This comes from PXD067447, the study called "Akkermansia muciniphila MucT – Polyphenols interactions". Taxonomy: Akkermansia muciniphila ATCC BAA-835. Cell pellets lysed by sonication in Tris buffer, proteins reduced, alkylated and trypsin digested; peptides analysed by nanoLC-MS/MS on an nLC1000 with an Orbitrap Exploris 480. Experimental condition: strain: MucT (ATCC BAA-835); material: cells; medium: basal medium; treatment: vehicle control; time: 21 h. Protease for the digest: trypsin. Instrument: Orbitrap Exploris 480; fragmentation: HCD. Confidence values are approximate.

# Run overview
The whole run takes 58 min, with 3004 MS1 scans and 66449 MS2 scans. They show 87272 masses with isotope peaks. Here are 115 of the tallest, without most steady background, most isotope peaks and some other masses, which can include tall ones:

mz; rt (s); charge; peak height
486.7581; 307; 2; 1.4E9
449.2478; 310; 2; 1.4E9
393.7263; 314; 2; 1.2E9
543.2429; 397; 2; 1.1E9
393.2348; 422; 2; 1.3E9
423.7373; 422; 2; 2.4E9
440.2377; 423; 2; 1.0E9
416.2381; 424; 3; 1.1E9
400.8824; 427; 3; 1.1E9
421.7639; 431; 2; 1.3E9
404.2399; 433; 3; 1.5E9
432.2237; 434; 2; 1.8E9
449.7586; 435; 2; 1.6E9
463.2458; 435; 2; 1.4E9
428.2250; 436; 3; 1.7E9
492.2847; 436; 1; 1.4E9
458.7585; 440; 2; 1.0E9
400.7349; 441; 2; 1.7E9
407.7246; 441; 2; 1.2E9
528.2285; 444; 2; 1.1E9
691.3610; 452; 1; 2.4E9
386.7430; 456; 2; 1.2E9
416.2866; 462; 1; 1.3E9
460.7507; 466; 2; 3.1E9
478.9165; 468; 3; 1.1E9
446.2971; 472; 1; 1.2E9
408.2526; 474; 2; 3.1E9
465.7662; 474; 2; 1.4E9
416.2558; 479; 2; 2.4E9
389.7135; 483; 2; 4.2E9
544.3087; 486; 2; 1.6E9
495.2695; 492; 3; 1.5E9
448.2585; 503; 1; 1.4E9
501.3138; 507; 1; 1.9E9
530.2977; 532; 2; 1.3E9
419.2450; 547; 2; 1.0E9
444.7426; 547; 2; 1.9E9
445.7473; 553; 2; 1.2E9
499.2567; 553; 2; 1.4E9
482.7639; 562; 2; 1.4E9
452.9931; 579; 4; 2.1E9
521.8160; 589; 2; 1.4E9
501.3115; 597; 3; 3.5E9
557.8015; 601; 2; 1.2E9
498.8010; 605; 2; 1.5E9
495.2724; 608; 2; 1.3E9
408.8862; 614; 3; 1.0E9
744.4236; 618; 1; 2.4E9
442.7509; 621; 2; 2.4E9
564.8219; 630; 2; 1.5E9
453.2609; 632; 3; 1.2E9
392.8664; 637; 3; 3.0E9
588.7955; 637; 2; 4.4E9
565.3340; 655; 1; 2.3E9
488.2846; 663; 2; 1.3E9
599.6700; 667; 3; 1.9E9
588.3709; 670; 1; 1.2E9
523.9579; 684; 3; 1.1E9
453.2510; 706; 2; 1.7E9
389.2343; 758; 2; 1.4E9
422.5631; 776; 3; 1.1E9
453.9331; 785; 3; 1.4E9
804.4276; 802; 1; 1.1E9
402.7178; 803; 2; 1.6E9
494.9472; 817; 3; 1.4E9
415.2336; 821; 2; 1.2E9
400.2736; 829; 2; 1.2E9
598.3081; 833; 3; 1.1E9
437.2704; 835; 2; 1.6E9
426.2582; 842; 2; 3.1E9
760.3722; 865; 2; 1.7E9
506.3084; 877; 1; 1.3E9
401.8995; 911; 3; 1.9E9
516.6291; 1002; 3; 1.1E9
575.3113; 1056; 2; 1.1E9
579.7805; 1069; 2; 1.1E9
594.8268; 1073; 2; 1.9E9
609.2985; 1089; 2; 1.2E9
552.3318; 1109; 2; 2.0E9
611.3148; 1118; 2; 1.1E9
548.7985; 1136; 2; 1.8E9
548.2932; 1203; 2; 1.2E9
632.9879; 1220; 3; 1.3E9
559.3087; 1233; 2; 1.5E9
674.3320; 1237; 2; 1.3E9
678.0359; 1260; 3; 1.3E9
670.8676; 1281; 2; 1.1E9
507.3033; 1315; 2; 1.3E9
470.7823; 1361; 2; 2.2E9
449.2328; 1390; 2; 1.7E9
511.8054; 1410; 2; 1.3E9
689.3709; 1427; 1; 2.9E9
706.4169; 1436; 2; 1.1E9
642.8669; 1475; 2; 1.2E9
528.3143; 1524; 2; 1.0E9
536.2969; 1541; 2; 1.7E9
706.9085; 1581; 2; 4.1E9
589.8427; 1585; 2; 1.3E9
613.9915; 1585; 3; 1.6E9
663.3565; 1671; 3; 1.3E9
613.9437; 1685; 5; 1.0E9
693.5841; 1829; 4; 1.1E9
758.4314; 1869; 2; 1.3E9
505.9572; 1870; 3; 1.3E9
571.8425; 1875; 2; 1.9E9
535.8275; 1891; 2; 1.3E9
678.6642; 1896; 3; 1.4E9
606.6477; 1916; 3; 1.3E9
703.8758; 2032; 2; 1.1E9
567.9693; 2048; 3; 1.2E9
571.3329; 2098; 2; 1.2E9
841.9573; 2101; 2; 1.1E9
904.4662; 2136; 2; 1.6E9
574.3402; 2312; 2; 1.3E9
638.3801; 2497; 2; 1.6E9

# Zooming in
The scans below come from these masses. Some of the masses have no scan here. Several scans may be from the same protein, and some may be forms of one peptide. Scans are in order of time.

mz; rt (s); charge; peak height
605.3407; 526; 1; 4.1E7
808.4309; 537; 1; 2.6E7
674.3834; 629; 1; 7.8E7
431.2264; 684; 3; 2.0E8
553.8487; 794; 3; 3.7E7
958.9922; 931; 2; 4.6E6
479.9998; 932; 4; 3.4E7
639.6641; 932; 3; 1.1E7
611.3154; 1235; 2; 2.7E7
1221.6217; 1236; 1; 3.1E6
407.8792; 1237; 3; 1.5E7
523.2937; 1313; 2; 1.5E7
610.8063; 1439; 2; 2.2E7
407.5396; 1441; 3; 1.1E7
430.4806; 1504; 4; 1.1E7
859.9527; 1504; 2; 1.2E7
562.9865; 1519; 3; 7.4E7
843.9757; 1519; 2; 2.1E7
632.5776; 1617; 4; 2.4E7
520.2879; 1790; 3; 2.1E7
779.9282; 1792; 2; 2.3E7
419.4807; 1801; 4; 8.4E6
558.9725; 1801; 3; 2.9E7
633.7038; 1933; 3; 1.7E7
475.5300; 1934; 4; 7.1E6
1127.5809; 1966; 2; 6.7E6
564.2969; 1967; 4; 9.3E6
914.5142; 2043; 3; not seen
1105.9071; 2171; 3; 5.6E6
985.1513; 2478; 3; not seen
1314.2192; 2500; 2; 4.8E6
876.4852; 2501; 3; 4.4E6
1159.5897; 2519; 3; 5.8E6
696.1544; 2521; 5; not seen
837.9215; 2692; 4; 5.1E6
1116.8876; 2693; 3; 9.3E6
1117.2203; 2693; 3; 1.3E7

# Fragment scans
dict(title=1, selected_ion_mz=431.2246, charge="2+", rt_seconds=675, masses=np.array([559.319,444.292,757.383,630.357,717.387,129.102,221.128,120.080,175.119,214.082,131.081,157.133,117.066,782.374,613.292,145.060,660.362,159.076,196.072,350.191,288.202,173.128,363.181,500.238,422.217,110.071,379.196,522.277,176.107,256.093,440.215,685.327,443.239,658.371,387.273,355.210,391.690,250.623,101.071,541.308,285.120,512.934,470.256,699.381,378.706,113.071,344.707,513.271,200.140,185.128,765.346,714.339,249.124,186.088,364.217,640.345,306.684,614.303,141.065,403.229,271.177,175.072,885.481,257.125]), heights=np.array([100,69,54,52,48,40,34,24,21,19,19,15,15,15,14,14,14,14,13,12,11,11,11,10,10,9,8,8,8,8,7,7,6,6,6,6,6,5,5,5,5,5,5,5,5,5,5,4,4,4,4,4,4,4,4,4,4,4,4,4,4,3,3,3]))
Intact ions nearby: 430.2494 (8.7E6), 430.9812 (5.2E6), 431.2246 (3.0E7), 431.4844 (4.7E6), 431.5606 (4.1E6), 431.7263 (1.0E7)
Peptide candidates:
- GSSADGVLR, probability 99%
Protein: 2-alkenal reductase (Amuc_0669, B2UPX1)
What each peak is:
175.119	y1
288.202	y2
387.273	y3
444.292	y4
559.319	y5
630.357	y6
717.387	y7
145.060	b2
271.177	y2-NH3
541.308	y5-H2O
699.381	y7-H2O
350.191	y7-H2O^2+
214.082	b3-H2O
285.120	b4-H2O
117.066	a2
422.217	precursor-H2O^2+
131.081	SA-CO internal
141.065	SA-H2O internal
159.076	SA internal
175.072	SS internal

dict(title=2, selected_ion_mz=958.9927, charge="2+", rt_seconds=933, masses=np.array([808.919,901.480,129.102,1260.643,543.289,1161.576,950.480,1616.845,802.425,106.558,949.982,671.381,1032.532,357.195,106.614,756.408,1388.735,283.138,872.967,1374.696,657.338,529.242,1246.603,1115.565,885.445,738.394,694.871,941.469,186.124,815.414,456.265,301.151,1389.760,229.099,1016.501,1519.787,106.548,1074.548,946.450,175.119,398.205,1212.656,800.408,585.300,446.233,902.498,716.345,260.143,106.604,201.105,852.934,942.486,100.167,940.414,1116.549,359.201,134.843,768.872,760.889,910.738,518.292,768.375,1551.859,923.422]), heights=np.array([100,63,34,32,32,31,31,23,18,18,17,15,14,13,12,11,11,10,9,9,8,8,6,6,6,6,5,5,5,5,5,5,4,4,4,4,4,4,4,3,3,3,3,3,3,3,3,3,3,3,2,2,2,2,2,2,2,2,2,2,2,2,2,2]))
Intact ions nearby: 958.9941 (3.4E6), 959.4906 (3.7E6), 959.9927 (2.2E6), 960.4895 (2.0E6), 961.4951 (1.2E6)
Peptide candidates:
- DGKPMKVEMVMKPSPSR, probability 99%
Protein: 2-alkenal reductase (Amuc_0669, B2UPX1)
What each peak is:
175.119	y1
359.201	y3
446.233	y4
543.289	y5
671.381	y6
802.425	y7
901.480	y8
1032.532	y9
1161.576	y10
1260.643	y11
1388.735	y12
694.871	y12^2+
1519.787	y13
1616.845	y14
808.919	y14^2+
872.967	y15^2+
301.151	b3
398.205	b4
529.242	b5
657.338	b6
756.408	b7
885.445	b8
1016.501	b9
1115.565	b10
1246.603	b11
1374.696	b12
800.408	y14-NH3^2+
283.138	b3-H2O
738.394	b7-H2O
949.982	precursor-H2O^2+
950.480	precursor-NH3^2+
186.124	GK internal
201.105	PM-CO internal
229.099	PM internal
260.143	MK internal
357.195	KPM internal
456.265	PMKV internal
716.345	PMKVEM internal

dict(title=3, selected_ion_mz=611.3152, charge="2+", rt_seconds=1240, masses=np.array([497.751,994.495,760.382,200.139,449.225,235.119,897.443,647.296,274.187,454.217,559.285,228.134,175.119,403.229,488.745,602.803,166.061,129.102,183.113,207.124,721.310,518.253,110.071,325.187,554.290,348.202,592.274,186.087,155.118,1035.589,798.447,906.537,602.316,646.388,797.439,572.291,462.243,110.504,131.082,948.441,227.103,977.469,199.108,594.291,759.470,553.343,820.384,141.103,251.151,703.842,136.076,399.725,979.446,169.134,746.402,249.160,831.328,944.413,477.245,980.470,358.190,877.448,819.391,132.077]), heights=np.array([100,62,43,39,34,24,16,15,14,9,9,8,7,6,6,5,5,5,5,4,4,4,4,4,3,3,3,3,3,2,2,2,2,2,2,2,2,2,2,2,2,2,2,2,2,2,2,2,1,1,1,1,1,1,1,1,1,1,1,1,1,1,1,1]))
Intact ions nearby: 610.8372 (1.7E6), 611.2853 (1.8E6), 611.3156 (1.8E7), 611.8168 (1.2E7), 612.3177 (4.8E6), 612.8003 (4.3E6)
Peptide candidates:
- NLPHLEDEVR, probability 99%
Protein: 2-alkenal reductase (Amuc_0669, B2UPX1)
What each peak is:
175.119	y1
274.187	y2
403.229	y3
518.253	y4
647.296	y5
760.382	y6
897.443	y7
449.225	y7^2+
994.495	y8
497.751	y8^2+
554.290	y9^2+
228.134	b2
325.187	b3
462.243	b4
819.391	b7
948.441	b8
977.469	y8-NH3
488.745	y8-H2O^2+
200.139	a2
602.803	precursor-NH3^2+
207.124	PH-CO internal
235.119	PH internal
251.151	HL internal
348.202	LPH internal
477.245	PHLE internal
592.274	PHLED internal
721.310	PHLEDE internal
110.071	immonium H

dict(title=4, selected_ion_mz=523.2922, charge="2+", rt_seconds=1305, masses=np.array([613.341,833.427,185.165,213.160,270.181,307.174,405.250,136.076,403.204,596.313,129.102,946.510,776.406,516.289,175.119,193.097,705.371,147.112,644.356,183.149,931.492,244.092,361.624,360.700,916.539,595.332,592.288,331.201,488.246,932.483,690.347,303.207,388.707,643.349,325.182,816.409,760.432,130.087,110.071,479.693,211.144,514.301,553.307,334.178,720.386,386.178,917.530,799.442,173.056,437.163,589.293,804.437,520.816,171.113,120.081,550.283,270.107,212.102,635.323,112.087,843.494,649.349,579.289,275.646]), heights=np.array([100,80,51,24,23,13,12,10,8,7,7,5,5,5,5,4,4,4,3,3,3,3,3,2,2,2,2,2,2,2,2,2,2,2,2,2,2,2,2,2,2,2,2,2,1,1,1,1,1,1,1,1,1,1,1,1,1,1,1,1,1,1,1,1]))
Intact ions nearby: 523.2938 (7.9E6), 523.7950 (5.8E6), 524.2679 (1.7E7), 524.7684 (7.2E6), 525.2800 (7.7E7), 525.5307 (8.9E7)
Peptide candidates:
- VIGYPIGGNR, probability 99%
Protein: 2-alkenal reductase (Amuc_0669, B2UPX1)
What each peak is:
175.119	y1
403.204	y4
516.289	y5
613.341	y6
307.174	y6^2+
776.406	y7
388.707	y7^2+
833.427	y8
946.510	y9
213.160	b2
270.181	b3
386.178	y4-NH3
596.313	y6-NH3
185.165	a2
171.113	IG internal
183.149	PI-CO internal
211.144	PI internal
334.178	IGY internal
112.087	immonium R-NH3
136.076	immonium Y
Likely also present: DGAVLINCSR, 2+, precursor 524.27. Ions: b2 173.056, b3 244.092, y5 592.288, y6 705.371, y7 804.437

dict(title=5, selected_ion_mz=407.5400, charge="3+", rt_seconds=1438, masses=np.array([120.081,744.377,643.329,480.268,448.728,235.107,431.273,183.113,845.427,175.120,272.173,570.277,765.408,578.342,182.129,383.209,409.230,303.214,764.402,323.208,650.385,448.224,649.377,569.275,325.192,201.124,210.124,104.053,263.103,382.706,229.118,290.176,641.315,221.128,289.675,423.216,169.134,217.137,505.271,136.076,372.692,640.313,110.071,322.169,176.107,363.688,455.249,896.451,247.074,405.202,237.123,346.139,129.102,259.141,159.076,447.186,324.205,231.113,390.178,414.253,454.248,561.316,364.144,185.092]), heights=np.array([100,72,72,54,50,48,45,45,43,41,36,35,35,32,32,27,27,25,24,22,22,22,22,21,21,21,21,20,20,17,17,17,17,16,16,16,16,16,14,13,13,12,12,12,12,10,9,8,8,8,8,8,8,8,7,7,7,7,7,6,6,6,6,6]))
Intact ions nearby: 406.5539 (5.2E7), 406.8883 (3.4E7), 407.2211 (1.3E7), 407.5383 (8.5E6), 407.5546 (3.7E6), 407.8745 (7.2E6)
Peptide candidates:
- IDFTTYAHPR, probability 99%
Protein: 2-alkenal reductase (Amuc_0669, B2UPX1)
What each peak is:
175.120	y1
272.173	y2
409.230	y3
480.268	y4
643.329	y5
322.169	y5^2+
744.377	y6
372.692	y6^2+
845.427	y7
423.216	y7^2+
229.118	b2
363.688	y6-H2O^2+
201.124	a2
110.071	immonium H
120.081	immonium F
136.076	immonium Y

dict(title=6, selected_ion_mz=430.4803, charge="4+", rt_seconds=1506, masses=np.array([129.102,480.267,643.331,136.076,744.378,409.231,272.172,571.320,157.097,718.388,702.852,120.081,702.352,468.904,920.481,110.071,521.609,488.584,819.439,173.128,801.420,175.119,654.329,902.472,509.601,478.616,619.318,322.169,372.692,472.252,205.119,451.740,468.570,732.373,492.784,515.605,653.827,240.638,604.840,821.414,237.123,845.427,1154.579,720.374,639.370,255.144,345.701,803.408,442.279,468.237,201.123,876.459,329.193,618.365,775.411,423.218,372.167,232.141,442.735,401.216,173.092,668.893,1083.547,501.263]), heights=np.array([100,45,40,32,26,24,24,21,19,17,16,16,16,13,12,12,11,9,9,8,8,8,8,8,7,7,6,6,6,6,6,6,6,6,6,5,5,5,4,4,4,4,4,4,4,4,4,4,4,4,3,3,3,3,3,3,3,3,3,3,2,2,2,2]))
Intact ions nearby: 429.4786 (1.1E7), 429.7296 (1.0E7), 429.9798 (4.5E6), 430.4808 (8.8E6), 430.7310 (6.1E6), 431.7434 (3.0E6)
Against scan 5, this peptide measures about 498.29 Da heavier. Recurring here: that scan's y3, y4, y5, y5^2+, y6, y6^2+, y7 and y7^2+.
Peptide candidates:
- GVVSRIDFTTYAHPR, probability 99%
Protein: 2-alkenal reductase (Amuc_0669, B2UPX1)
What each peak is:
175.119	y1
272.172	y2
409.231	y3
205.119	y3^2+
480.267	y4
240.638	y4^2+
643.331	y5
322.169	y5^2+
744.378	y6
372.692	y6^2+
845.427	y7
423.218	y7^2+
732.373	y12^2+
488.584	y12^3+
521.609	y13^3+
157.097	b2
515.605	b14^3+
255.144	y2-NH3
129.102	a2
372.167	YAH internal
442.279	VVSR internal
472.252	SRID internal
110.071	immonium H
120.081	immonium F
136.076	immonium Y

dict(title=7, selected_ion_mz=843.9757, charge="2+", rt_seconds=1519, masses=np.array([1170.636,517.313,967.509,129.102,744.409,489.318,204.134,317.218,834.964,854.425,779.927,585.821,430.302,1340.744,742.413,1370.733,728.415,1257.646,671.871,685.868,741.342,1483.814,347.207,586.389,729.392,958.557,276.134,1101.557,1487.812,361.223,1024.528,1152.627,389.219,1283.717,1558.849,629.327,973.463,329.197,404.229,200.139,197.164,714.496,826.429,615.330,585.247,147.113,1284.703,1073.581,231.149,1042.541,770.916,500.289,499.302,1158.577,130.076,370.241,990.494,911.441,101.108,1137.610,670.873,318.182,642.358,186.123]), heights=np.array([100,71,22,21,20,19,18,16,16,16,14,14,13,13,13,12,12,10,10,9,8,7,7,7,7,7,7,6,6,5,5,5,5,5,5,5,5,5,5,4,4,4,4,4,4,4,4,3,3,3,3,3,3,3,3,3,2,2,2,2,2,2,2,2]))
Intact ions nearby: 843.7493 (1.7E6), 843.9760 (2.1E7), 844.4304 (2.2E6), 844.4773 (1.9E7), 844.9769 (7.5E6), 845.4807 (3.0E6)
Peptide candidates:
- KAFGLPDDEKGVLIGK, probability 99%
Protein: 2-alkenal reductase (Amuc_0669, B2UPX1)
What each peak is:
147.113	y1
204.134	y2
317.218	y3
430.302	y4
586.389	y6
958.557	y9
1073.581	y10
1170.636	y11
585.821	y11^2+
1283.717	y12
642.358	y12^2+
1340.744	y13
670.873	y13^2+
1487.812	y14
744.409	y14^2+
1558.849	y15
779.927	y15^2+
200.139	b2
347.207	b3
404.229	b4
517.313	b5
729.392	b7
973.463	b9
1101.557	b10
1158.577	b11
1257.646	b12
629.327	b12^2+
1370.733	b13
685.868	b13^2+
1483.814	b14
742.413	b14^2+
770.916	b15^2+
129.102	y1-H2O
186.123	y2-H2O
1152.627	y11-H2O
329.197	b3-H2O
499.302	b5-H2O
500.289	b5-NH3
101.108	a1
489.318	a5
834.964	precursor-H2O^2+
276.134	AFG internal
318.182	FGL internal
389.219	AFGL internal
585.247	PDDEK internal

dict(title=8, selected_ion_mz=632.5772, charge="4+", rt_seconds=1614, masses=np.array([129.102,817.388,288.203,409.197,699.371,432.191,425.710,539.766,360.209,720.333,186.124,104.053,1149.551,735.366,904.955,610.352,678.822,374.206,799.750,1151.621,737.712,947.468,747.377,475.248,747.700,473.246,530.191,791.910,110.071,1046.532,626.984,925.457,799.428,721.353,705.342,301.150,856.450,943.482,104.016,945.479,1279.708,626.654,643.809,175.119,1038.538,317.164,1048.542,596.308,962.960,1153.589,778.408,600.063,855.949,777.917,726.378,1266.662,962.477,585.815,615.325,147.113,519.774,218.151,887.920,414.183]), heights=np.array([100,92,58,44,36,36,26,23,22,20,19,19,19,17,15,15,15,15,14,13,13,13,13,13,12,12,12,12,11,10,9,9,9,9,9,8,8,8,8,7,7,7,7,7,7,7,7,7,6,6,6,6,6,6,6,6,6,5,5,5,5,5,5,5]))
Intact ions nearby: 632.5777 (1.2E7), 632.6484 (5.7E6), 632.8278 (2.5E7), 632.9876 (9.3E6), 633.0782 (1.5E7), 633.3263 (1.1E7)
Peptide candidates: no peptide assigned
Seems to contain ions of: RGLPWHCVELTEEQAK, 3+, precursor 632.65. Ions: y1 147.113, y2 218.151, y4 475.248, y6 705.342, y8 947.468, y9 1046.532, y10 1149.551

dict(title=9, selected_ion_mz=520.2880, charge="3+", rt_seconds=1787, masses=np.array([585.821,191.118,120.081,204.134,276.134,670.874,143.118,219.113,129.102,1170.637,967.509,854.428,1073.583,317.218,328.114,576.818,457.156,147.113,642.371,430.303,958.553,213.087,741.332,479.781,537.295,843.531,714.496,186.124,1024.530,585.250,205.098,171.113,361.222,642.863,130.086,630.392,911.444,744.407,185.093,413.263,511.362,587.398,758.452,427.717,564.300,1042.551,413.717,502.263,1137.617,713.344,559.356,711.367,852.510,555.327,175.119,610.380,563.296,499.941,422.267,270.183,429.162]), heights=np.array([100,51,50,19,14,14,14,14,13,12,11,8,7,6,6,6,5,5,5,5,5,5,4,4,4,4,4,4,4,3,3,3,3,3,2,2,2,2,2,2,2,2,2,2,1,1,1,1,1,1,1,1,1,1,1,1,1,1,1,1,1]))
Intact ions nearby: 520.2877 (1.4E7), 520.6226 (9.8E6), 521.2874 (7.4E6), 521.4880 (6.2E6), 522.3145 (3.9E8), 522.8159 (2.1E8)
Against scan 7, the neutral mass is about 128.09 Da lighter. The peaks in common include that scan's y3, y4, y9, y10, y11, y11^2+, y13^2+ and y14^2+. Moved by the same mass: that scan's b3 to 219.113 (b2 here), b4 to 276.134 (b3 here).
Peptide candidates:
- AFGLPDDEKGVLIGK, probability 99%
Protein: 2-alkenal reductase (Amuc_0669, B2UPX1)
What each peak is:
147.113	y1
204.134	y2
317.218	y3
430.303	y4
843.531	y8
422.267	y8^2+
958.553	y9
479.781	y9^2+
1073.583	y10
537.295	y10^2+
1170.637	y11
585.821	y11^2+
670.874	y13^2+
744.407	y14^2+
219.113	b2
276.134	b3
129.102	y1-H2O
130.086	y1-NH3
186.124	y2-H2O
413.263	y8-H2O^2+
576.818	y11-H2O^2+
191.118	a2
143.118	GL-CO internal
171.113	GL internal
185.093	PD-CO internal
205.098	FG internal
213.087	PD internal
270.183	GVL internal
328.114	PDD internal
457.156	PDDE internal
585.250	PDDEK internal
120.081	immonium F

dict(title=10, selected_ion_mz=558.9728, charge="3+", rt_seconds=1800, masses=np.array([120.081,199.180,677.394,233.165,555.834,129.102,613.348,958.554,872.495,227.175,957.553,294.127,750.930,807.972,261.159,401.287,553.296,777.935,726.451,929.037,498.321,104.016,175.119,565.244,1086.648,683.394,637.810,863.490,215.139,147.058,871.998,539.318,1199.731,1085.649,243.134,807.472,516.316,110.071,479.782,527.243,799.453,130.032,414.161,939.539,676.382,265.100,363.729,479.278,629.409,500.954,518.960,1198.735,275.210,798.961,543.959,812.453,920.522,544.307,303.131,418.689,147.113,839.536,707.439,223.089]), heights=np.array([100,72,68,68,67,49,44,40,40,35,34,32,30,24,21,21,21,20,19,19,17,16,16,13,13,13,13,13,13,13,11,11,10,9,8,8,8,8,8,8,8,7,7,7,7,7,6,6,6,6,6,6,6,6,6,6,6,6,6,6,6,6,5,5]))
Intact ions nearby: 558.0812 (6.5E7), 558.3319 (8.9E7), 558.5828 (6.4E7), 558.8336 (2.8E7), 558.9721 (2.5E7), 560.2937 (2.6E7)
Peptide candidates:
- C[Propionamide]FKDDRLPLDIIR, probability 90%
Protein: 2-alkenal reductase (Amuc_0669, B2UPX1)
What each peak is:
175.119	y1
401.287	y3
516.316	y4
726.451	y6
363.729	y6^2+
839.536	y7
498.321	y8^2+
555.834	y9^2+
613.348	y10^2+
677.394	y11^2+
750.930	y12^2+
500.954	y12^3+
565.244	b4
418.689	b6^2+
637.810	b10^2+
147.058	a1
294.127	a2
553.296	precursor-NH3^3+
199.180	II-CO internal
227.175	II internal
120.081	immonium F

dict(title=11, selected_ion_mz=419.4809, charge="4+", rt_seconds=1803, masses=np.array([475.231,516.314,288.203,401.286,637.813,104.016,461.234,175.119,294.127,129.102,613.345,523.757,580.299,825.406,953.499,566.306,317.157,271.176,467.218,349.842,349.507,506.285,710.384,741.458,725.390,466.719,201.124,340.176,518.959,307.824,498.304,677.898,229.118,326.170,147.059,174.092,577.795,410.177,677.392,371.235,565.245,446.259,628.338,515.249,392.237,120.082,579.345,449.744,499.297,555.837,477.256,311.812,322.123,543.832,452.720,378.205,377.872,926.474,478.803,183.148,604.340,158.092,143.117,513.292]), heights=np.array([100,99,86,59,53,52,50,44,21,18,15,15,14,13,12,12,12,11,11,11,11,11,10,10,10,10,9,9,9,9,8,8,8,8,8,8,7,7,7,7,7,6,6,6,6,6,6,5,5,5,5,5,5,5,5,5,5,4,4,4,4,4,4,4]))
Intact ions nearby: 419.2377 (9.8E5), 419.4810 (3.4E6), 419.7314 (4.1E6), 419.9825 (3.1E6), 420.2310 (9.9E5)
The same neutral mass as scan 10, at another charge and at about the same time. Shared peaks include scan 10's b4, b10^2+, y1, y3, y4, y9^2+, y10^2+ and y11^2+.
Peptide candidates:
- C[Propionamide]FKDDRLPLDIIR, probability 75%
Protein: 2-alkenal reductase (Amuc_0669, B2UPX1), if the peptide is right
What each peak is:
175.119	y1
288.203	y2
401.286	y3
516.314	y4
555.837	y9^2+
613.345	y10^2+
677.392	y11^2+
322.123	b2
565.245	b4
475.231	b7^2+
317.157	b7^3+
523.757	b8^2+
349.507	b8^3+
580.299	b9^2+
637.813	b10^2+
158.092	y1-NH3
271.176	y2-NH3
498.304	y4-H2O
604.340	y10-H2O^2+
410.177	b6-NH3^2+
466.719	b7-NH3^2+
515.249	b8-NH3^2+
147.059	a1
294.127	a2
201.124	LD-CO internal
229.118	LD internal
326.170	PLD internal
120.082	immonium F
349.842	b8^3+ M+1
467.218	b7-NH3^2+ M+1
677.898	y11^2+ M+1

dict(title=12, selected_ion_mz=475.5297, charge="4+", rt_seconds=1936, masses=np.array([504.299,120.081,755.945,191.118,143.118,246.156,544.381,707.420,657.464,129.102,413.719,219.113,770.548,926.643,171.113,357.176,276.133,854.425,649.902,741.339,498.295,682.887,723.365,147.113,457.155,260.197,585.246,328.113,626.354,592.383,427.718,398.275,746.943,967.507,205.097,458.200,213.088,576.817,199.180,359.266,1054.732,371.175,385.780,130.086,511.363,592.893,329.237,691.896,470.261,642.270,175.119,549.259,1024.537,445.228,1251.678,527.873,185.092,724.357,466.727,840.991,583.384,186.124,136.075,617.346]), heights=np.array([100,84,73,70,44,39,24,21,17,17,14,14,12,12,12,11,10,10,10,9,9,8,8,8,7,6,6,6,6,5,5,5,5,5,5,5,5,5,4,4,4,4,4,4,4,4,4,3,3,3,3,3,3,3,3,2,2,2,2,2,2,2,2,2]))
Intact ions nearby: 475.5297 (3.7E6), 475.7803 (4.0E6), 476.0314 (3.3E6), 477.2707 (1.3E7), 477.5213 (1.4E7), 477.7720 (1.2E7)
Relative to scan 9, the neutral mass is about 340.25 Da heavier. Shared peaks include scan 9's b2, b3 and y1. Shifted by that mass, divided by the ion's charge: scan 9's y2 to 544.381 (y5 here), y3 to 657.464 (y6 here), y4 to 770.548 (y7 here), y8^2+ to 592.383 (y11^2+ here), y9^2+ to 649.902 (y12^2+ here).
Peptide candidates:
- AFGLPDDEKGVLIGKVLK, probability 99%
Protein: 2-alkenal reductase (Amuc_0669, B2UPX1)
What each peak is:
147.113	y1
260.197	y2
359.266	y3
544.381	y5
657.464	y6
329.237	y6^2+
770.548	y7
385.780	y7^2+
926.643	y9
1054.732	y10
527.873	y10^2+
592.383	y11^2+
649.902	y12^2+
707.420	y13^2+
755.945	y14^2+
504.299	y14^3+
840.991	y16^2+
219.113	b2
276.133	b3
129.102	y1-H2O
130.086	y1-NH3
583.384	y11-H2O^2+
746.943	y14-H2O^2+
191.118	a2
143.118	GL-CO internal
171.113	GL internal
185.092	PD-CO internal
186.124	KG internal
205.097	FG internal
213.088	PD internal
328.113	PDD internal
398.275	KGVL internal
457.155	PDDE internal
642.270	PDDEKG internal
120.081	immonium F

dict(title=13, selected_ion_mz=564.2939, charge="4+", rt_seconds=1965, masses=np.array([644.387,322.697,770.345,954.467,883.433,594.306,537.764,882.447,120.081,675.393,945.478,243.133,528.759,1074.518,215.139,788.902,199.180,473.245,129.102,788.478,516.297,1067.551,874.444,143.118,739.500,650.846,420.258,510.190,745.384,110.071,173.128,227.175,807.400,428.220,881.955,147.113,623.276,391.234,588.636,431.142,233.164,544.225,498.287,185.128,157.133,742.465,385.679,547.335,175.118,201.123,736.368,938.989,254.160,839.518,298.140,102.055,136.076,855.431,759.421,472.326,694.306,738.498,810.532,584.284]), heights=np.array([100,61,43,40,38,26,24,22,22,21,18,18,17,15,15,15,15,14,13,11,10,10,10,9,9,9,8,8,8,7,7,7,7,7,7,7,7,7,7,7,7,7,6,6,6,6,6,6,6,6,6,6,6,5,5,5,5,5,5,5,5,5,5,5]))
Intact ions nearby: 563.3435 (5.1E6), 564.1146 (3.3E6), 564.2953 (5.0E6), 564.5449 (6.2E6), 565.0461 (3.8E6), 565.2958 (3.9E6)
Peptide candidates:
- FIAHDADLALLEADDPRPFK, probability 99%
Protein: 2-alkenal reductase (Amuc_0669, B2UPX1)
What each peak is:
147.113	y1
391.234	y3
547.335	y4
644.387	y5
322.697	y5^2+
759.421	y6
874.444	y7
945.478	y8
473.245	y8^2+
1074.518	y9
537.764	y9^2+
594.306	y10^2+
650.846	y11^2+
584.284	b5
770.345	b7
385.679	b7^2+
883.433	b8
954.467	b9
1067.551	b10
129.102	y1-H2O
528.759	y9-H2O^2+
233.164	a2
855.431	a8
157.133	IA-CO internal
185.128	IA internal
199.180	LL-CO internal
215.139	LE-CO internal
227.175	LL internal
243.133	LE internal
254.160	PR internal
431.142	EADD internal
102.055	immonium E
110.071	immonium H
120.081	immonium F

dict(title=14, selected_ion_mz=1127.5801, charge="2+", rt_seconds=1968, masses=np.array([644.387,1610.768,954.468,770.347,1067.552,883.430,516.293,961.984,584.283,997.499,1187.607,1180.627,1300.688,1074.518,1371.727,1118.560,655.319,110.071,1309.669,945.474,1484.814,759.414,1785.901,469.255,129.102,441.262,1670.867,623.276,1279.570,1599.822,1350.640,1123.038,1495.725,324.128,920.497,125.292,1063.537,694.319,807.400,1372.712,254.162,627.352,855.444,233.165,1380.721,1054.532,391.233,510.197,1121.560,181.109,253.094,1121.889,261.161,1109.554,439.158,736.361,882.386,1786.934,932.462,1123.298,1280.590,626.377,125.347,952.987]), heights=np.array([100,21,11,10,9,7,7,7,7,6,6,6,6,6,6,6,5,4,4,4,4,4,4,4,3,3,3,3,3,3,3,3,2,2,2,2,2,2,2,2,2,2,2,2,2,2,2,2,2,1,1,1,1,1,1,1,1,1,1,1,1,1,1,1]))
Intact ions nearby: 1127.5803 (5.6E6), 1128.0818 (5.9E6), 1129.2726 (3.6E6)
Same neutral mass as scan 13, at another charge and at about the same time. The peaks in common include that scan's b8, b9, b10, y3, y5, y6, y8 and y9.
Peptide candidates:
- FIAHDADLALLEADDPRPFK, probability 99%
Protein: 2-alkenal reductase (Amuc_0669, B2UPX1)
What each peak is:
391.233	y3
644.387	y5
759.414	y6
945.474	y8
1074.518	y9
1187.607	y10
1300.688	y11
1371.727	y12
1484.814	y13
1599.822	y14
1670.867	y15
1785.901	y16
961.984	y17^2+
997.499	y18^2+
261.161	b2
469.255	b4
584.283	b5
655.319	b6
770.347	b7
883.430	b8
954.468	b9
1067.552	b10
1180.627	b11
1309.669	b12
1380.721	b13
1495.725	b14
1610.768	b15
932.462	b17^2+
1054.532	b19^2+
129.102	y1-H2O
952.987	y17-H2O^2+
233.165	a2
441.262	a4
1118.560	precursor-H2O^2+
253.094	HD internal
254.162	PR internal
324.128	AHD internal
439.158	HDAD internal
110.071	immonium H

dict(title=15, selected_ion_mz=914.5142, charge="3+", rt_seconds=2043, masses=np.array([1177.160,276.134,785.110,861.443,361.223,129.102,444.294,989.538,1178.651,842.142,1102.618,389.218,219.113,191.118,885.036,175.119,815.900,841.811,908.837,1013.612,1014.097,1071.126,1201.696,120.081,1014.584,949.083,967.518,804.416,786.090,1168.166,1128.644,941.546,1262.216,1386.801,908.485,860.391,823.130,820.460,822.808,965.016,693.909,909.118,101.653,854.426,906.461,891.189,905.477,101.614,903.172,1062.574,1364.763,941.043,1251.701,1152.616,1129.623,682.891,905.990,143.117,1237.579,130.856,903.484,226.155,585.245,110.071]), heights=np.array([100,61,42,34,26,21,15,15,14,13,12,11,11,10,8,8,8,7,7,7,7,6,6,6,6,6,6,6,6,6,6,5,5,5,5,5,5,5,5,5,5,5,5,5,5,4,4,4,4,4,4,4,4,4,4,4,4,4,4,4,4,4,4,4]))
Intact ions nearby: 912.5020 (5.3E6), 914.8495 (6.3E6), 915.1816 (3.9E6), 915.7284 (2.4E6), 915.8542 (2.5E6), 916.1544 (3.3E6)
Relative to scan 12, the neutral mass is about 842.43 Da heavier. Shared peaks include that scan's b2 and b3. Moved by the same mass, divided by the ion's charge: scan 12's y1 to 989.538 (y10 here), y2 to 1102.618 (y11 here), y3 to 1201.696 (y12 here), y5 to 1386.801 (y14 here), y10^2+ to 949.083 (y19^2+ here).
Peptide candidates:
- AFGLPDDEKGVLIGKVLKGSSADGVLR, probability 99%
Protein: 2-alkenal reductase (Amuc_0669, B2UPX1)
What each peak is:
175.119	y1
444.294	y4
804.416	y8
861.443	y9
989.538	y10
1102.618	y11
1201.696	y12
1386.801	y14
693.909	y14^2+
885.036	y18^2+
949.083	y19^2+
1013.612	y20^2+
1071.126	y21^2+
1128.644	y22^2+
1177.160	y23^2+
822.808	y24^3+
1262.216	y25^2+
841.811	y25^3+
219.113	b2
276.134	b3
389.218	b4
820.460	b16^2+
941.043	b18^2+
1168.166	y23-H2O^2+
191.118	a2
361.223	a4
908.837	precursor-NH3^3+
120.081	immonium F
842.142	y25^3+ M+1
941.546	b18^2+ M+1

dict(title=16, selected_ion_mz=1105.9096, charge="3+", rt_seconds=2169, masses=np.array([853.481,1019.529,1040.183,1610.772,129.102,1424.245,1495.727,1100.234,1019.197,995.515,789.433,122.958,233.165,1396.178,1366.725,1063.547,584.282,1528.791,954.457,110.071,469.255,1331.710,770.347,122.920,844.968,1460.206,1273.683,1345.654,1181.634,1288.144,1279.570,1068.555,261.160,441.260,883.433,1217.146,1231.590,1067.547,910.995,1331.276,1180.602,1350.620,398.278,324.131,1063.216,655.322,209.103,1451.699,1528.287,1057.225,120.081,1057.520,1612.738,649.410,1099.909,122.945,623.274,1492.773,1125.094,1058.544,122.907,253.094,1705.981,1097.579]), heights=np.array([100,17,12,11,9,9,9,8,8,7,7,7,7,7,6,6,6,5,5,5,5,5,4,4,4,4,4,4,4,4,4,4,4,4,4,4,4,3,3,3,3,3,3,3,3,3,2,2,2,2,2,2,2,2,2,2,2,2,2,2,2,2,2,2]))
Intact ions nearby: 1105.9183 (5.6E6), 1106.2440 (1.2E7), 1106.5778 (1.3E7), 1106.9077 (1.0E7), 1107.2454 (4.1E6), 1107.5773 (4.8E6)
Relative to scan 13, the neutral mass is about 1061.56 Da heavier. The peaks in common include that scan's b5, b7, b8, b9 and b10. Shifted by that mass, divided by the ion's charge: scan 13's y5 to 1705.981 (y14 here), y5^2+ to 853.481 (y14^2+ here), y9^2+ to 1068.555 (y18^2+ here), y10^2+ to 1125.094 (y19^2+ here), y11^2+ to 1181.634 (y20^2+ here).
Peptide candidates:
- FIAHDADLALLEADDPRPFKGIRPFEFSK, probability 90%
Protein: 2-alkenal reductase (Amuc_0669, B2UPX1)
What each peak is:
1705.981	y14
853.481	y14^2+
910.995	y15^2+
1068.555	y18^2+
1125.094	y19^2+
1181.634	y20^2+
1217.146	y21^2+
1273.683	y22^2+
1366.725	y24^2+
1424.245	y25^2+
1492.773	y26^2+
1528.287	y27^2+
1019.197	y27^3+
261.160	b2
469.255	b4
584.282	b5
655.322	b6
770.347	b7
883.433	b8
954.457	b9
1067.547	b10
1495.727	b14
1610.772	b15
129.102	y1-H2O
1063.547	y9-NH3
844.968	y14-NH3^2+
995.515	y17-NH3^2+
233.165	a2
441.260	a4
1099.909	precursor-H2O^3+
1100.234	precursor-NH3^3+
209.103	AH internal
253.094	HD internal
324.131	AHD internal
110.071	immonium H
120.081	immonium F
1019.529	y27^3+ M+1
1528.791	y27^2+ M+1

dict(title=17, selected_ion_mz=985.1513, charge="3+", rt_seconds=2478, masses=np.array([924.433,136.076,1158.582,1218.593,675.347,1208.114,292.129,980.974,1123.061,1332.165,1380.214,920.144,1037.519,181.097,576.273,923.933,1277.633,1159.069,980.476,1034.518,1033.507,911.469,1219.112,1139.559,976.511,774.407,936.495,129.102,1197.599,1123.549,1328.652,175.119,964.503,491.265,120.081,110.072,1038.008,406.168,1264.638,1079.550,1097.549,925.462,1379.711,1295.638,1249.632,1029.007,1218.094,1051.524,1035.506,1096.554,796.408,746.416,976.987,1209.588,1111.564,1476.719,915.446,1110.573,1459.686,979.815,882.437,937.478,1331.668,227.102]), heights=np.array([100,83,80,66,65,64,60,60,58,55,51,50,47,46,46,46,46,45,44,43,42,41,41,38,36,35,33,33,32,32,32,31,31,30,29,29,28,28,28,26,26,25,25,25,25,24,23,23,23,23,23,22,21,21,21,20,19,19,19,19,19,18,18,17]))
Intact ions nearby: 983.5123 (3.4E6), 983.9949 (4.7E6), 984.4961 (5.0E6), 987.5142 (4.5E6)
Peptide candidates:
- YQGGIGTGFLIGENAFMTNAHVVSNAER, probability 90%
Protein: 2-alkenal reductase (Amuc_0669, B2UPX1)
What each peak is:
175.119	y1
675.347	y6
774.407	y7
911.469	y8
1096.554	y10
1197.599	y11
1328.652	y12
923.933	y17^2+
980.476	y18^2+
1218.094	y23^2+
1331.668	y26^2+
292.129	b2
406.168	b4
576.273	b6
964.503	y9-H2O
1209.588	y23-NH3^2+
110.072	immonium H
120.081	immonium F
136.076	immonium Y
924.433	y17^2+ M+1
980.974	y18^2+ M+1
1097.549	y10 M+1
1218.593	y23^2+ M+1
1332.165	y26^2+ M+1

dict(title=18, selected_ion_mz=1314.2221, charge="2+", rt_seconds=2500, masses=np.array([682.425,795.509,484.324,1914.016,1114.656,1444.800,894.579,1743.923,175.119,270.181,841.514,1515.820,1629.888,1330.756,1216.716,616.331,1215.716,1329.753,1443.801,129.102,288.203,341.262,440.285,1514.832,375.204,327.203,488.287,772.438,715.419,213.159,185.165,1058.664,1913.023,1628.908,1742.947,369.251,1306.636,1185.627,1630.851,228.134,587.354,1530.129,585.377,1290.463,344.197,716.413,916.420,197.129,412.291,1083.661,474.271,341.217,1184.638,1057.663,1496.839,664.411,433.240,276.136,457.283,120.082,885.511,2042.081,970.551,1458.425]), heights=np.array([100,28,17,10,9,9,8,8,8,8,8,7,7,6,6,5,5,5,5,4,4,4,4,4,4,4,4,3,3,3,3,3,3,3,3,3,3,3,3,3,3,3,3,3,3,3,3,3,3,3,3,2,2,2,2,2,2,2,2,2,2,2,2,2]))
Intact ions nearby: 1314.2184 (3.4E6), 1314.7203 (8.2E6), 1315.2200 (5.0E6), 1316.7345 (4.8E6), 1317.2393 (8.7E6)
Peptide candidates:
- VIGVAFQGLNNANNTGYVIPTPVIR, probability 99%
Protein: 2-alkenal reductase (Amuc_0669, B2UPX1)
What each peak is:
175.119	y1
288.203	y2
484.324	y4
585.377	y5
682.425	y6
795.509	y7
894.579	y8
1114.656	y10
1215.716	y11
1329.753	y12
1443.801	y13
1514.832	y14
1742.947	y16
1913.023	y18
213.159	b2
270.181	b3
369.251	b4
440.285	b5
587.354	b6
715.419	b7
772.438	b8
885.511	b9
1184.638	b12
664.411	y6-H2O
1496.839	y14-H2O
185.165	a2
412.291	a5
197.129	PV internal
228.134	LN internal
276.136	FQ internal
341.217	IGVA internal
375.204	GVAF internal
120.082	immonium F
1216.716	y11 M+1
1330.756	y12 M+1
1444.800	y13 M+1

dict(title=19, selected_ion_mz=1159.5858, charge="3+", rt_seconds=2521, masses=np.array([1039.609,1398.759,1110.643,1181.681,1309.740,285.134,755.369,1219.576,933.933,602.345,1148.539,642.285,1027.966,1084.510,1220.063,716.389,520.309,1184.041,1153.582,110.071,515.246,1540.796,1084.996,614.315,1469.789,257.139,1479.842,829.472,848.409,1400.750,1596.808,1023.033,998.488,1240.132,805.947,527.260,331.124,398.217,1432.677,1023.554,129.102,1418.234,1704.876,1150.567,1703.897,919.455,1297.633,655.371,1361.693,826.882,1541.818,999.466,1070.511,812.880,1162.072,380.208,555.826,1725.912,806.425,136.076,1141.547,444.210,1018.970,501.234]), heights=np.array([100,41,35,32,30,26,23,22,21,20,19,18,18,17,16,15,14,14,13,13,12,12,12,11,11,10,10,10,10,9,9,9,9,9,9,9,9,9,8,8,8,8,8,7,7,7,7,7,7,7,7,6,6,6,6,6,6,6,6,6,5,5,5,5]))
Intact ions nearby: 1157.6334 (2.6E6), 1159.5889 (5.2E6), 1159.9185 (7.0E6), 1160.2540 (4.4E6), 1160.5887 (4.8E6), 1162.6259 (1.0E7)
Peptide candidates:
- HFLEDIKDGVYDGYVDMGIQAAPILNPAMRK, probability 99%
Protein: 2-alkenal reductase (Amuc_0669, B2UPX1)
What each peak is:
602.345	y5
716.389	y6
829.472	y7
1039.609	y9
520.309	y9^2+
1110.643	y10
555.826	y10^2+
1181.681	y11
1309.740	y12
655.371	y12^2+
1479.842	y14
805.947	y15^2+
1725.912	y16
1023.033	y19^2+
1162.072	y21^2+
1240.132	y23^2+
1297.633	y24^2+
1361.693	y25^2+
1418.234	y26^2+
1596.808	y29^2+
285.134	b2
398.217	b3
527.260	b4
642.285	b5
755.369	b6
998.488	b8
1432.677	b12
826.882	b14^2+
933.933	b16^2+
999.466	b17^2+
1027.966	b18^2+
1084.510	b19^2+
1148.539	b20^2+
1184.041	b21^2+
1219.576	b22^2+
129.102	y1-H2O
380.208	b3-H2O
1018.970	b18-H2O^2+
257.139	a2
1153.582	precursor-H2O^3+
110.071	immonium H
136.076	immonium Y
Likely also present: DSGAIAVYAAPGSNAINTVDALVK, 2+, precursor 1159.11. Ions: b4 331.124, b5 444.210, b6 515.246, b7 614.315, b9 848.409, b10 919.455, y14 1398.759, y15 1469.789, y17 1703.897

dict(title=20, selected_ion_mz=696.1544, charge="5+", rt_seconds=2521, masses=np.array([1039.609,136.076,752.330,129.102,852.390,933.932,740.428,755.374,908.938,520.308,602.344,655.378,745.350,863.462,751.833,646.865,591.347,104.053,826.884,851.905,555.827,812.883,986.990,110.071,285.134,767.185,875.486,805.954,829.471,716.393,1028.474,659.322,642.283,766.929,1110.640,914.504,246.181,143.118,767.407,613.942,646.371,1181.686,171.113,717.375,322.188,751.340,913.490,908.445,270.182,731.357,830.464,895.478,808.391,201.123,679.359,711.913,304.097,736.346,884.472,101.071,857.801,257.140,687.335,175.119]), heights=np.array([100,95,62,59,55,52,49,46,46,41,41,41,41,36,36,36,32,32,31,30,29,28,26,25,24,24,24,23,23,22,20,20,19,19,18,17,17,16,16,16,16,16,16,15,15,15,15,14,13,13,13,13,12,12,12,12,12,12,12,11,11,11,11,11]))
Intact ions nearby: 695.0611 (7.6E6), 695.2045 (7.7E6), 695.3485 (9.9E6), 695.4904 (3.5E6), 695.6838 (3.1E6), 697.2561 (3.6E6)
Same neutral mass as scan 19, at another charge and at about the same time. The peaks in common include scan 19's y7, y9, y9^2+, y10, y10^2+, y11, y12^2+ and y15^2+.
Peptide candidates:
- HFLEDIKDGVYDGYVDMGIQAAPILNPAMRK, probability 99%
Protein: 2-alkenal reductase (Amuc_0669, B2UPX1)
What each peak is:
602.344	y5
716.393	y6
829.471	y7
1039.609	y9
520.308	y9^2+
1110.640	y10
555.827	y10^2+
1181.686	y11
591.347	y11^2+
655.378	y12^2+
711.913	y13^2+
740.428	y14^2+
805.954	y15^2+
863.462	y16^2+
285.134	b2
642.283	b5
755.374	b6
659.322	b11^2+
745.350	b13^2+
826.884	b14^2+
933.932	b16^2+
129.102	y1-H2O
646.865	y12-NH3^2+
736.346	b13-H2O^2+
257.140	a2
143.118	GI-CO internal
171.113	GI internal
304.097	DMG internal
101.071	immonium Q
104.053	immonium M
110.071	immonium H
136.076	immonium Y

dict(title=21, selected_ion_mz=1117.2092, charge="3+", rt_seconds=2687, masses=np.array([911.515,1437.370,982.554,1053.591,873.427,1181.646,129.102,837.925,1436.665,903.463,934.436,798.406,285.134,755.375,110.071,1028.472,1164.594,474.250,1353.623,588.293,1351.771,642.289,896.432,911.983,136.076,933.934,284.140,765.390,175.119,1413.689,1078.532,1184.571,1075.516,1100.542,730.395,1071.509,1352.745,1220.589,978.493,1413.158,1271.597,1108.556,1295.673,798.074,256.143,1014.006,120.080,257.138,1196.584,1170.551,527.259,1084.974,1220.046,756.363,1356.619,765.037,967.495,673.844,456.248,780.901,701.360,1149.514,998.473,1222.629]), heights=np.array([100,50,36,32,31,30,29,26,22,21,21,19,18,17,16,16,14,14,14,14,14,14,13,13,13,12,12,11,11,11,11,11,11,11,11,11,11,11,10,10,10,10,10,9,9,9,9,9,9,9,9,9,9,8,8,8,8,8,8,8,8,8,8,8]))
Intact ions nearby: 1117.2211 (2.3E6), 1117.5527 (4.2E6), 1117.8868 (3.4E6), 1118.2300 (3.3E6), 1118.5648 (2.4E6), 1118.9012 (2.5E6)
Peptide candidates:
- HFLEDIKDGVYDGYVDMGIQAAPILNPAMR picked at isotope +1, probability 45%
Protein: 2-alkenal reductase (Amuc_0669, B2UPX1), if the peptide is right
What each peak is:
175.119	y1
474.250	y4
588.293	y5
911.515	y8
982.554	y9
1053.591	y10
1181.646	y11
285.134	b2
527.259	b4
642.289	b5
755.375	b6
933.934	b16^2+
257.138	a2
110.071	immonium H
120.080	immonium F
136.076	immonium Y
934.436	b16^2+ M+1

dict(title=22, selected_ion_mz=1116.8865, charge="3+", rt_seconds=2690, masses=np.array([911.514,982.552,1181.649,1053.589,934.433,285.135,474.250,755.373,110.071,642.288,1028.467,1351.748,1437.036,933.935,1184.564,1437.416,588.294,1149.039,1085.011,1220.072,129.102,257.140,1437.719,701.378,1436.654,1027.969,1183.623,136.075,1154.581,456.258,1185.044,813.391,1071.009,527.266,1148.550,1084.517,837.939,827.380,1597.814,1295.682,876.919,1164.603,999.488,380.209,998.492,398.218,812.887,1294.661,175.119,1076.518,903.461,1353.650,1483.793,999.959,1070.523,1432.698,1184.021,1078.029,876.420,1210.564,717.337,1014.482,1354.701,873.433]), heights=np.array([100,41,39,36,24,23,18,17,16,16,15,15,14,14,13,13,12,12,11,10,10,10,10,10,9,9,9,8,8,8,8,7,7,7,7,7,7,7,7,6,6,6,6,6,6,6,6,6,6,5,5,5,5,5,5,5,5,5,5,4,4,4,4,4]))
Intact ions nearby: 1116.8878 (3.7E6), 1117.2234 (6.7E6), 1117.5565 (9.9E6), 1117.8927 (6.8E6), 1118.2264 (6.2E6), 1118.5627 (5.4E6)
Relative to scan 19, the neutral mass is about 128.10 Da lighter. The peaks in common include that scan's b3, b4, b5, b6, b8, b16^2+, b18^2+ and b19^2+. Moved by the same mass, divided by the ion's charge: scan 19's y5 to 474.250 (y4 here), y6 to 588.294 (y5 here), y7 to 701.378 (y6 here), y9 to 911.514 (y8 here), y9^2+ to 456.258 (y8^2+ here).
Peptide candidates:
- HFLEDIKDGVYDGYVDMGIQAAPILNPAMR, probability 99%
Protein: 2-alkenal reductase (Amuc_0669, B2UPX1)
What each peak is:
175.119	y1
474.250	y4
588.294	y5
701.378	y6
911.514	y8
456.258	y8^2+
982.552	y9
1053.589	y10
1181.649	y11
1351.748	y13
1597.814	y15
285.135	b2
398.218	b3
527.266	b4
642.288	b5
755.373	b6
998.492	b8
1154.581	b10
876.420	b15^2+
933.935	b16^2+
1027.969	b18^2+
1084.517	b19^2+
380.209	b3-H2O
1210.564	b22-H2O^2+
257.140	a2
110.071	immonium H
136.075	immonium Y
876.919	b15^2+ M+1
934.433	b16^2+ M+1
999.488	b8 M+1
1028.467	b18^2+ M+1
1085.011	b19^2+ M+1

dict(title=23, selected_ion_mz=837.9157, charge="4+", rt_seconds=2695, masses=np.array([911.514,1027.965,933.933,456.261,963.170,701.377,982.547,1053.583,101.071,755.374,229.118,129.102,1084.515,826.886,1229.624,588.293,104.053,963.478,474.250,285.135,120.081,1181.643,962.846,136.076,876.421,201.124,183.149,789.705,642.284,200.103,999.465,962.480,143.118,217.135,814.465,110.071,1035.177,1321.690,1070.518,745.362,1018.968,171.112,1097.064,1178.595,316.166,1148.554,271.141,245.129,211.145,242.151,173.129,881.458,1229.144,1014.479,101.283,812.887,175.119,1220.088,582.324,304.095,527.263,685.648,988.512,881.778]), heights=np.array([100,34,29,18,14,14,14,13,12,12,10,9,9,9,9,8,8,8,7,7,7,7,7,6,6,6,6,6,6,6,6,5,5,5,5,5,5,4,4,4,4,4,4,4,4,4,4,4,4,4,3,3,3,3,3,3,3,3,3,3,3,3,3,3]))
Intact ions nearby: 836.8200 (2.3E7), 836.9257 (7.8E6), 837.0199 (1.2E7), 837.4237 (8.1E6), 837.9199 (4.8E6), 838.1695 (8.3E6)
The same neutral mass as scan 22, in a different charge state and at about the same time. Shared peaks include scan 22's y4, y5, y6, y8, y8^2+, y9, y10 and y11.
Peptide candidates:
- HFLEDIKDGVYDGYVDMGIQAAPILNPAMR, probability 99%
Protein: 2-alkenal reductase (Amuc_0669, B2UPX1)
What each peak is:
175.119	y1
474.250	y4
588.293	y5
701.377	y6
814.465	y7
911.514	y8
456.261	y8^2+
982.547	y9
1053.583	y10
1181.643	y11
285.135	b2
527.263	b4
642.284	b5
755.374	b6
826.886	b14^2+
876.421	b15^2+
933.933	b16^2+
1027.965	b18^2+
685.648	b18^3+
1084.515	b19^2+
789.705	b21^3+
229.118	y4-NH3^2+
1018.968	b18-H2O^2+
143.118	GI-CO internal
171.112	GI internal
183.149	PI-CO internal
200.103	QA internal
211.145	PI internal
242.151	IQ internal
271.141	QAA internal
304.095	DMG internal
101.071	immonium Q
104.053	immonium M
110.071	immonium H
120.081	immonium F
136.076	immonium Y

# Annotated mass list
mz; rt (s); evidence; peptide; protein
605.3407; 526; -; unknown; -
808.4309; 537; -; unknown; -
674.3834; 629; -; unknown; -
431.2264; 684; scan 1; GSSADGVLR; 2-alkenal reductase (B2UPX1)
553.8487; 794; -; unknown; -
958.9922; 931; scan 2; DGKPMKVEMVMKPSPSR; 2-alkenal reductase (B2UPX1)
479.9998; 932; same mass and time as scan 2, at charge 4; DGKPMKVEMVMKPSPSR; 2-alkenal reductase (B2UPX1)
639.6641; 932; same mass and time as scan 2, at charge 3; DGKPMKVEMVMKPSPSR; 2-alkenal reductase (B2UPX1)
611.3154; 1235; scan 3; NLPHLEDEVR; 2-alkenal reductase (B2UPX1)
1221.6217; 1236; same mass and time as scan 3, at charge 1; NLPHLEDEVR; 2-alkenal reductase (B2UPX1)
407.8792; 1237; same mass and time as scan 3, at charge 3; NLPHLEDEVR; 2-alkenal reductase (B2UPX1)
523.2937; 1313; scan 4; VIGYPIGGNR; 2-alkenal reductase (B2UPX1)
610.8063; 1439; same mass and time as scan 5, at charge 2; IDFTTYAHPR; 2-alkenal reductase (B2UPX1)
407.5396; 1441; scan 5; IDFTTYAHPR; 2-alkenal reductase (B2UPX1)
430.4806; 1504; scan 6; GVVSRIDFTTYAHPR; 2-alkenal reductase (B2UPX1)
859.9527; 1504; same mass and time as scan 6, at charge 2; GVVSRIDFTTYAHPR; 2-alkenal reductase (B2UPX1)
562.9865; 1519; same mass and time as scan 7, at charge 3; KAFGLPDDEKGVLIGK; 2-alkenal reductase (B2UPX1)
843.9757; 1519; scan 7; KAFGLPDDEKGVLIGK; 2-alkenal reductase (B2UPX1)
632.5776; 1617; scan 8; unknown; -
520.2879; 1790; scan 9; AFGLPDDEKGVLIGK; 2-alkenal reductase (B2UPX1)
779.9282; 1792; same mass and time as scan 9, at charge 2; AFGLPDDEKGVLIGK; 2-alkenal reductase (B2UPX1)
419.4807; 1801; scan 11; C[Propionamide]FKDDRLPLDIIR (uncertain); 2-alkenal reductase (B2UPX1), if the peptide is right
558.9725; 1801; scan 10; C[Propionamide]FKDDRLPLDIIR; 2-alkenal reductase (B2UPX1)
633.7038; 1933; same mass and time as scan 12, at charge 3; AFGLPDDEKGVLIGKVLK; 2-alkenal reductase (B2UPX1)
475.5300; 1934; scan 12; AFGLPDDEKGVLIGKVLK; 2-alkenal reductase (B2UPX1)
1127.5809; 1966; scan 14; FIAHDADLALLEADDPRPFK; 2-alkenal reductase (B2UPX1)
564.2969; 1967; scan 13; FIAHDADLALLEADDPRPFK; 2-alkenal reductase (B2UPX1)
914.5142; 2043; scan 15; AFGLPDDEKGVLIGKVLKGSSADGVLR; 2-alkenal reductase (B2UPX1)
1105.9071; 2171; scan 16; FIAHDADLALLEADDPRPFKGIRPFEFSK; 2-alkenal reductase (B2UPX1)
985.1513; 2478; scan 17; YQGGIGTGFLIGENAFMTNAHVVSNAER; 2-alkenal reductase (B2UPX1)
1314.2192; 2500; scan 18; VIGVAFQGLNNANNTGYVIPTPVIR; 2-alkenal reductase (B2UPX1)
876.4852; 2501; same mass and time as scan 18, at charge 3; VIGVAFQGLNNANNTGYVIPTPVIR; 2-alkenal reductase (B2UPX1)
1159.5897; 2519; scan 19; HFLEDIKDGVYDGYVDMGIQAAPILNPAMRK; 2-alkenal reductase (B2UPX1)
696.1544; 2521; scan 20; HFLEDIKDGVYDGYVDMGIQAAPILNPAMRK; 2-alkenal reductase (B2UPX1)
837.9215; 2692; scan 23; HFLEDIKDGVYDGYVDMGIQAAPILNPAMR; 2-alkenal reductase (B2UPX1)
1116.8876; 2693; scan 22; HFLEDIKDGVYDGYVDMGIQAAPILNPAMR; 2-alkenal reductase (B2UPX1)
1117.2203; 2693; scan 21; HFLEDIKDGVYDGYVDMGIQAAPILNPAMR picked at isotope +1 (only a guess); 2-alkenal reductase (B2UPX1), if the peptide is right

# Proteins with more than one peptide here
- Scans 1, 2, 3, 4, 5, 6, 7, 9, 10, 12, 13, 14, 15, 16, 17, 18, 19, 20, 22 and 23: 17 peptides of 2-alkenal reductase (Amuc_0669, B2UPX1). These scans cover residues 74-101, 119-167, 173-187, 215-297 and 332-361 of its 524 residues. Scans 11 and 21 may belong here too.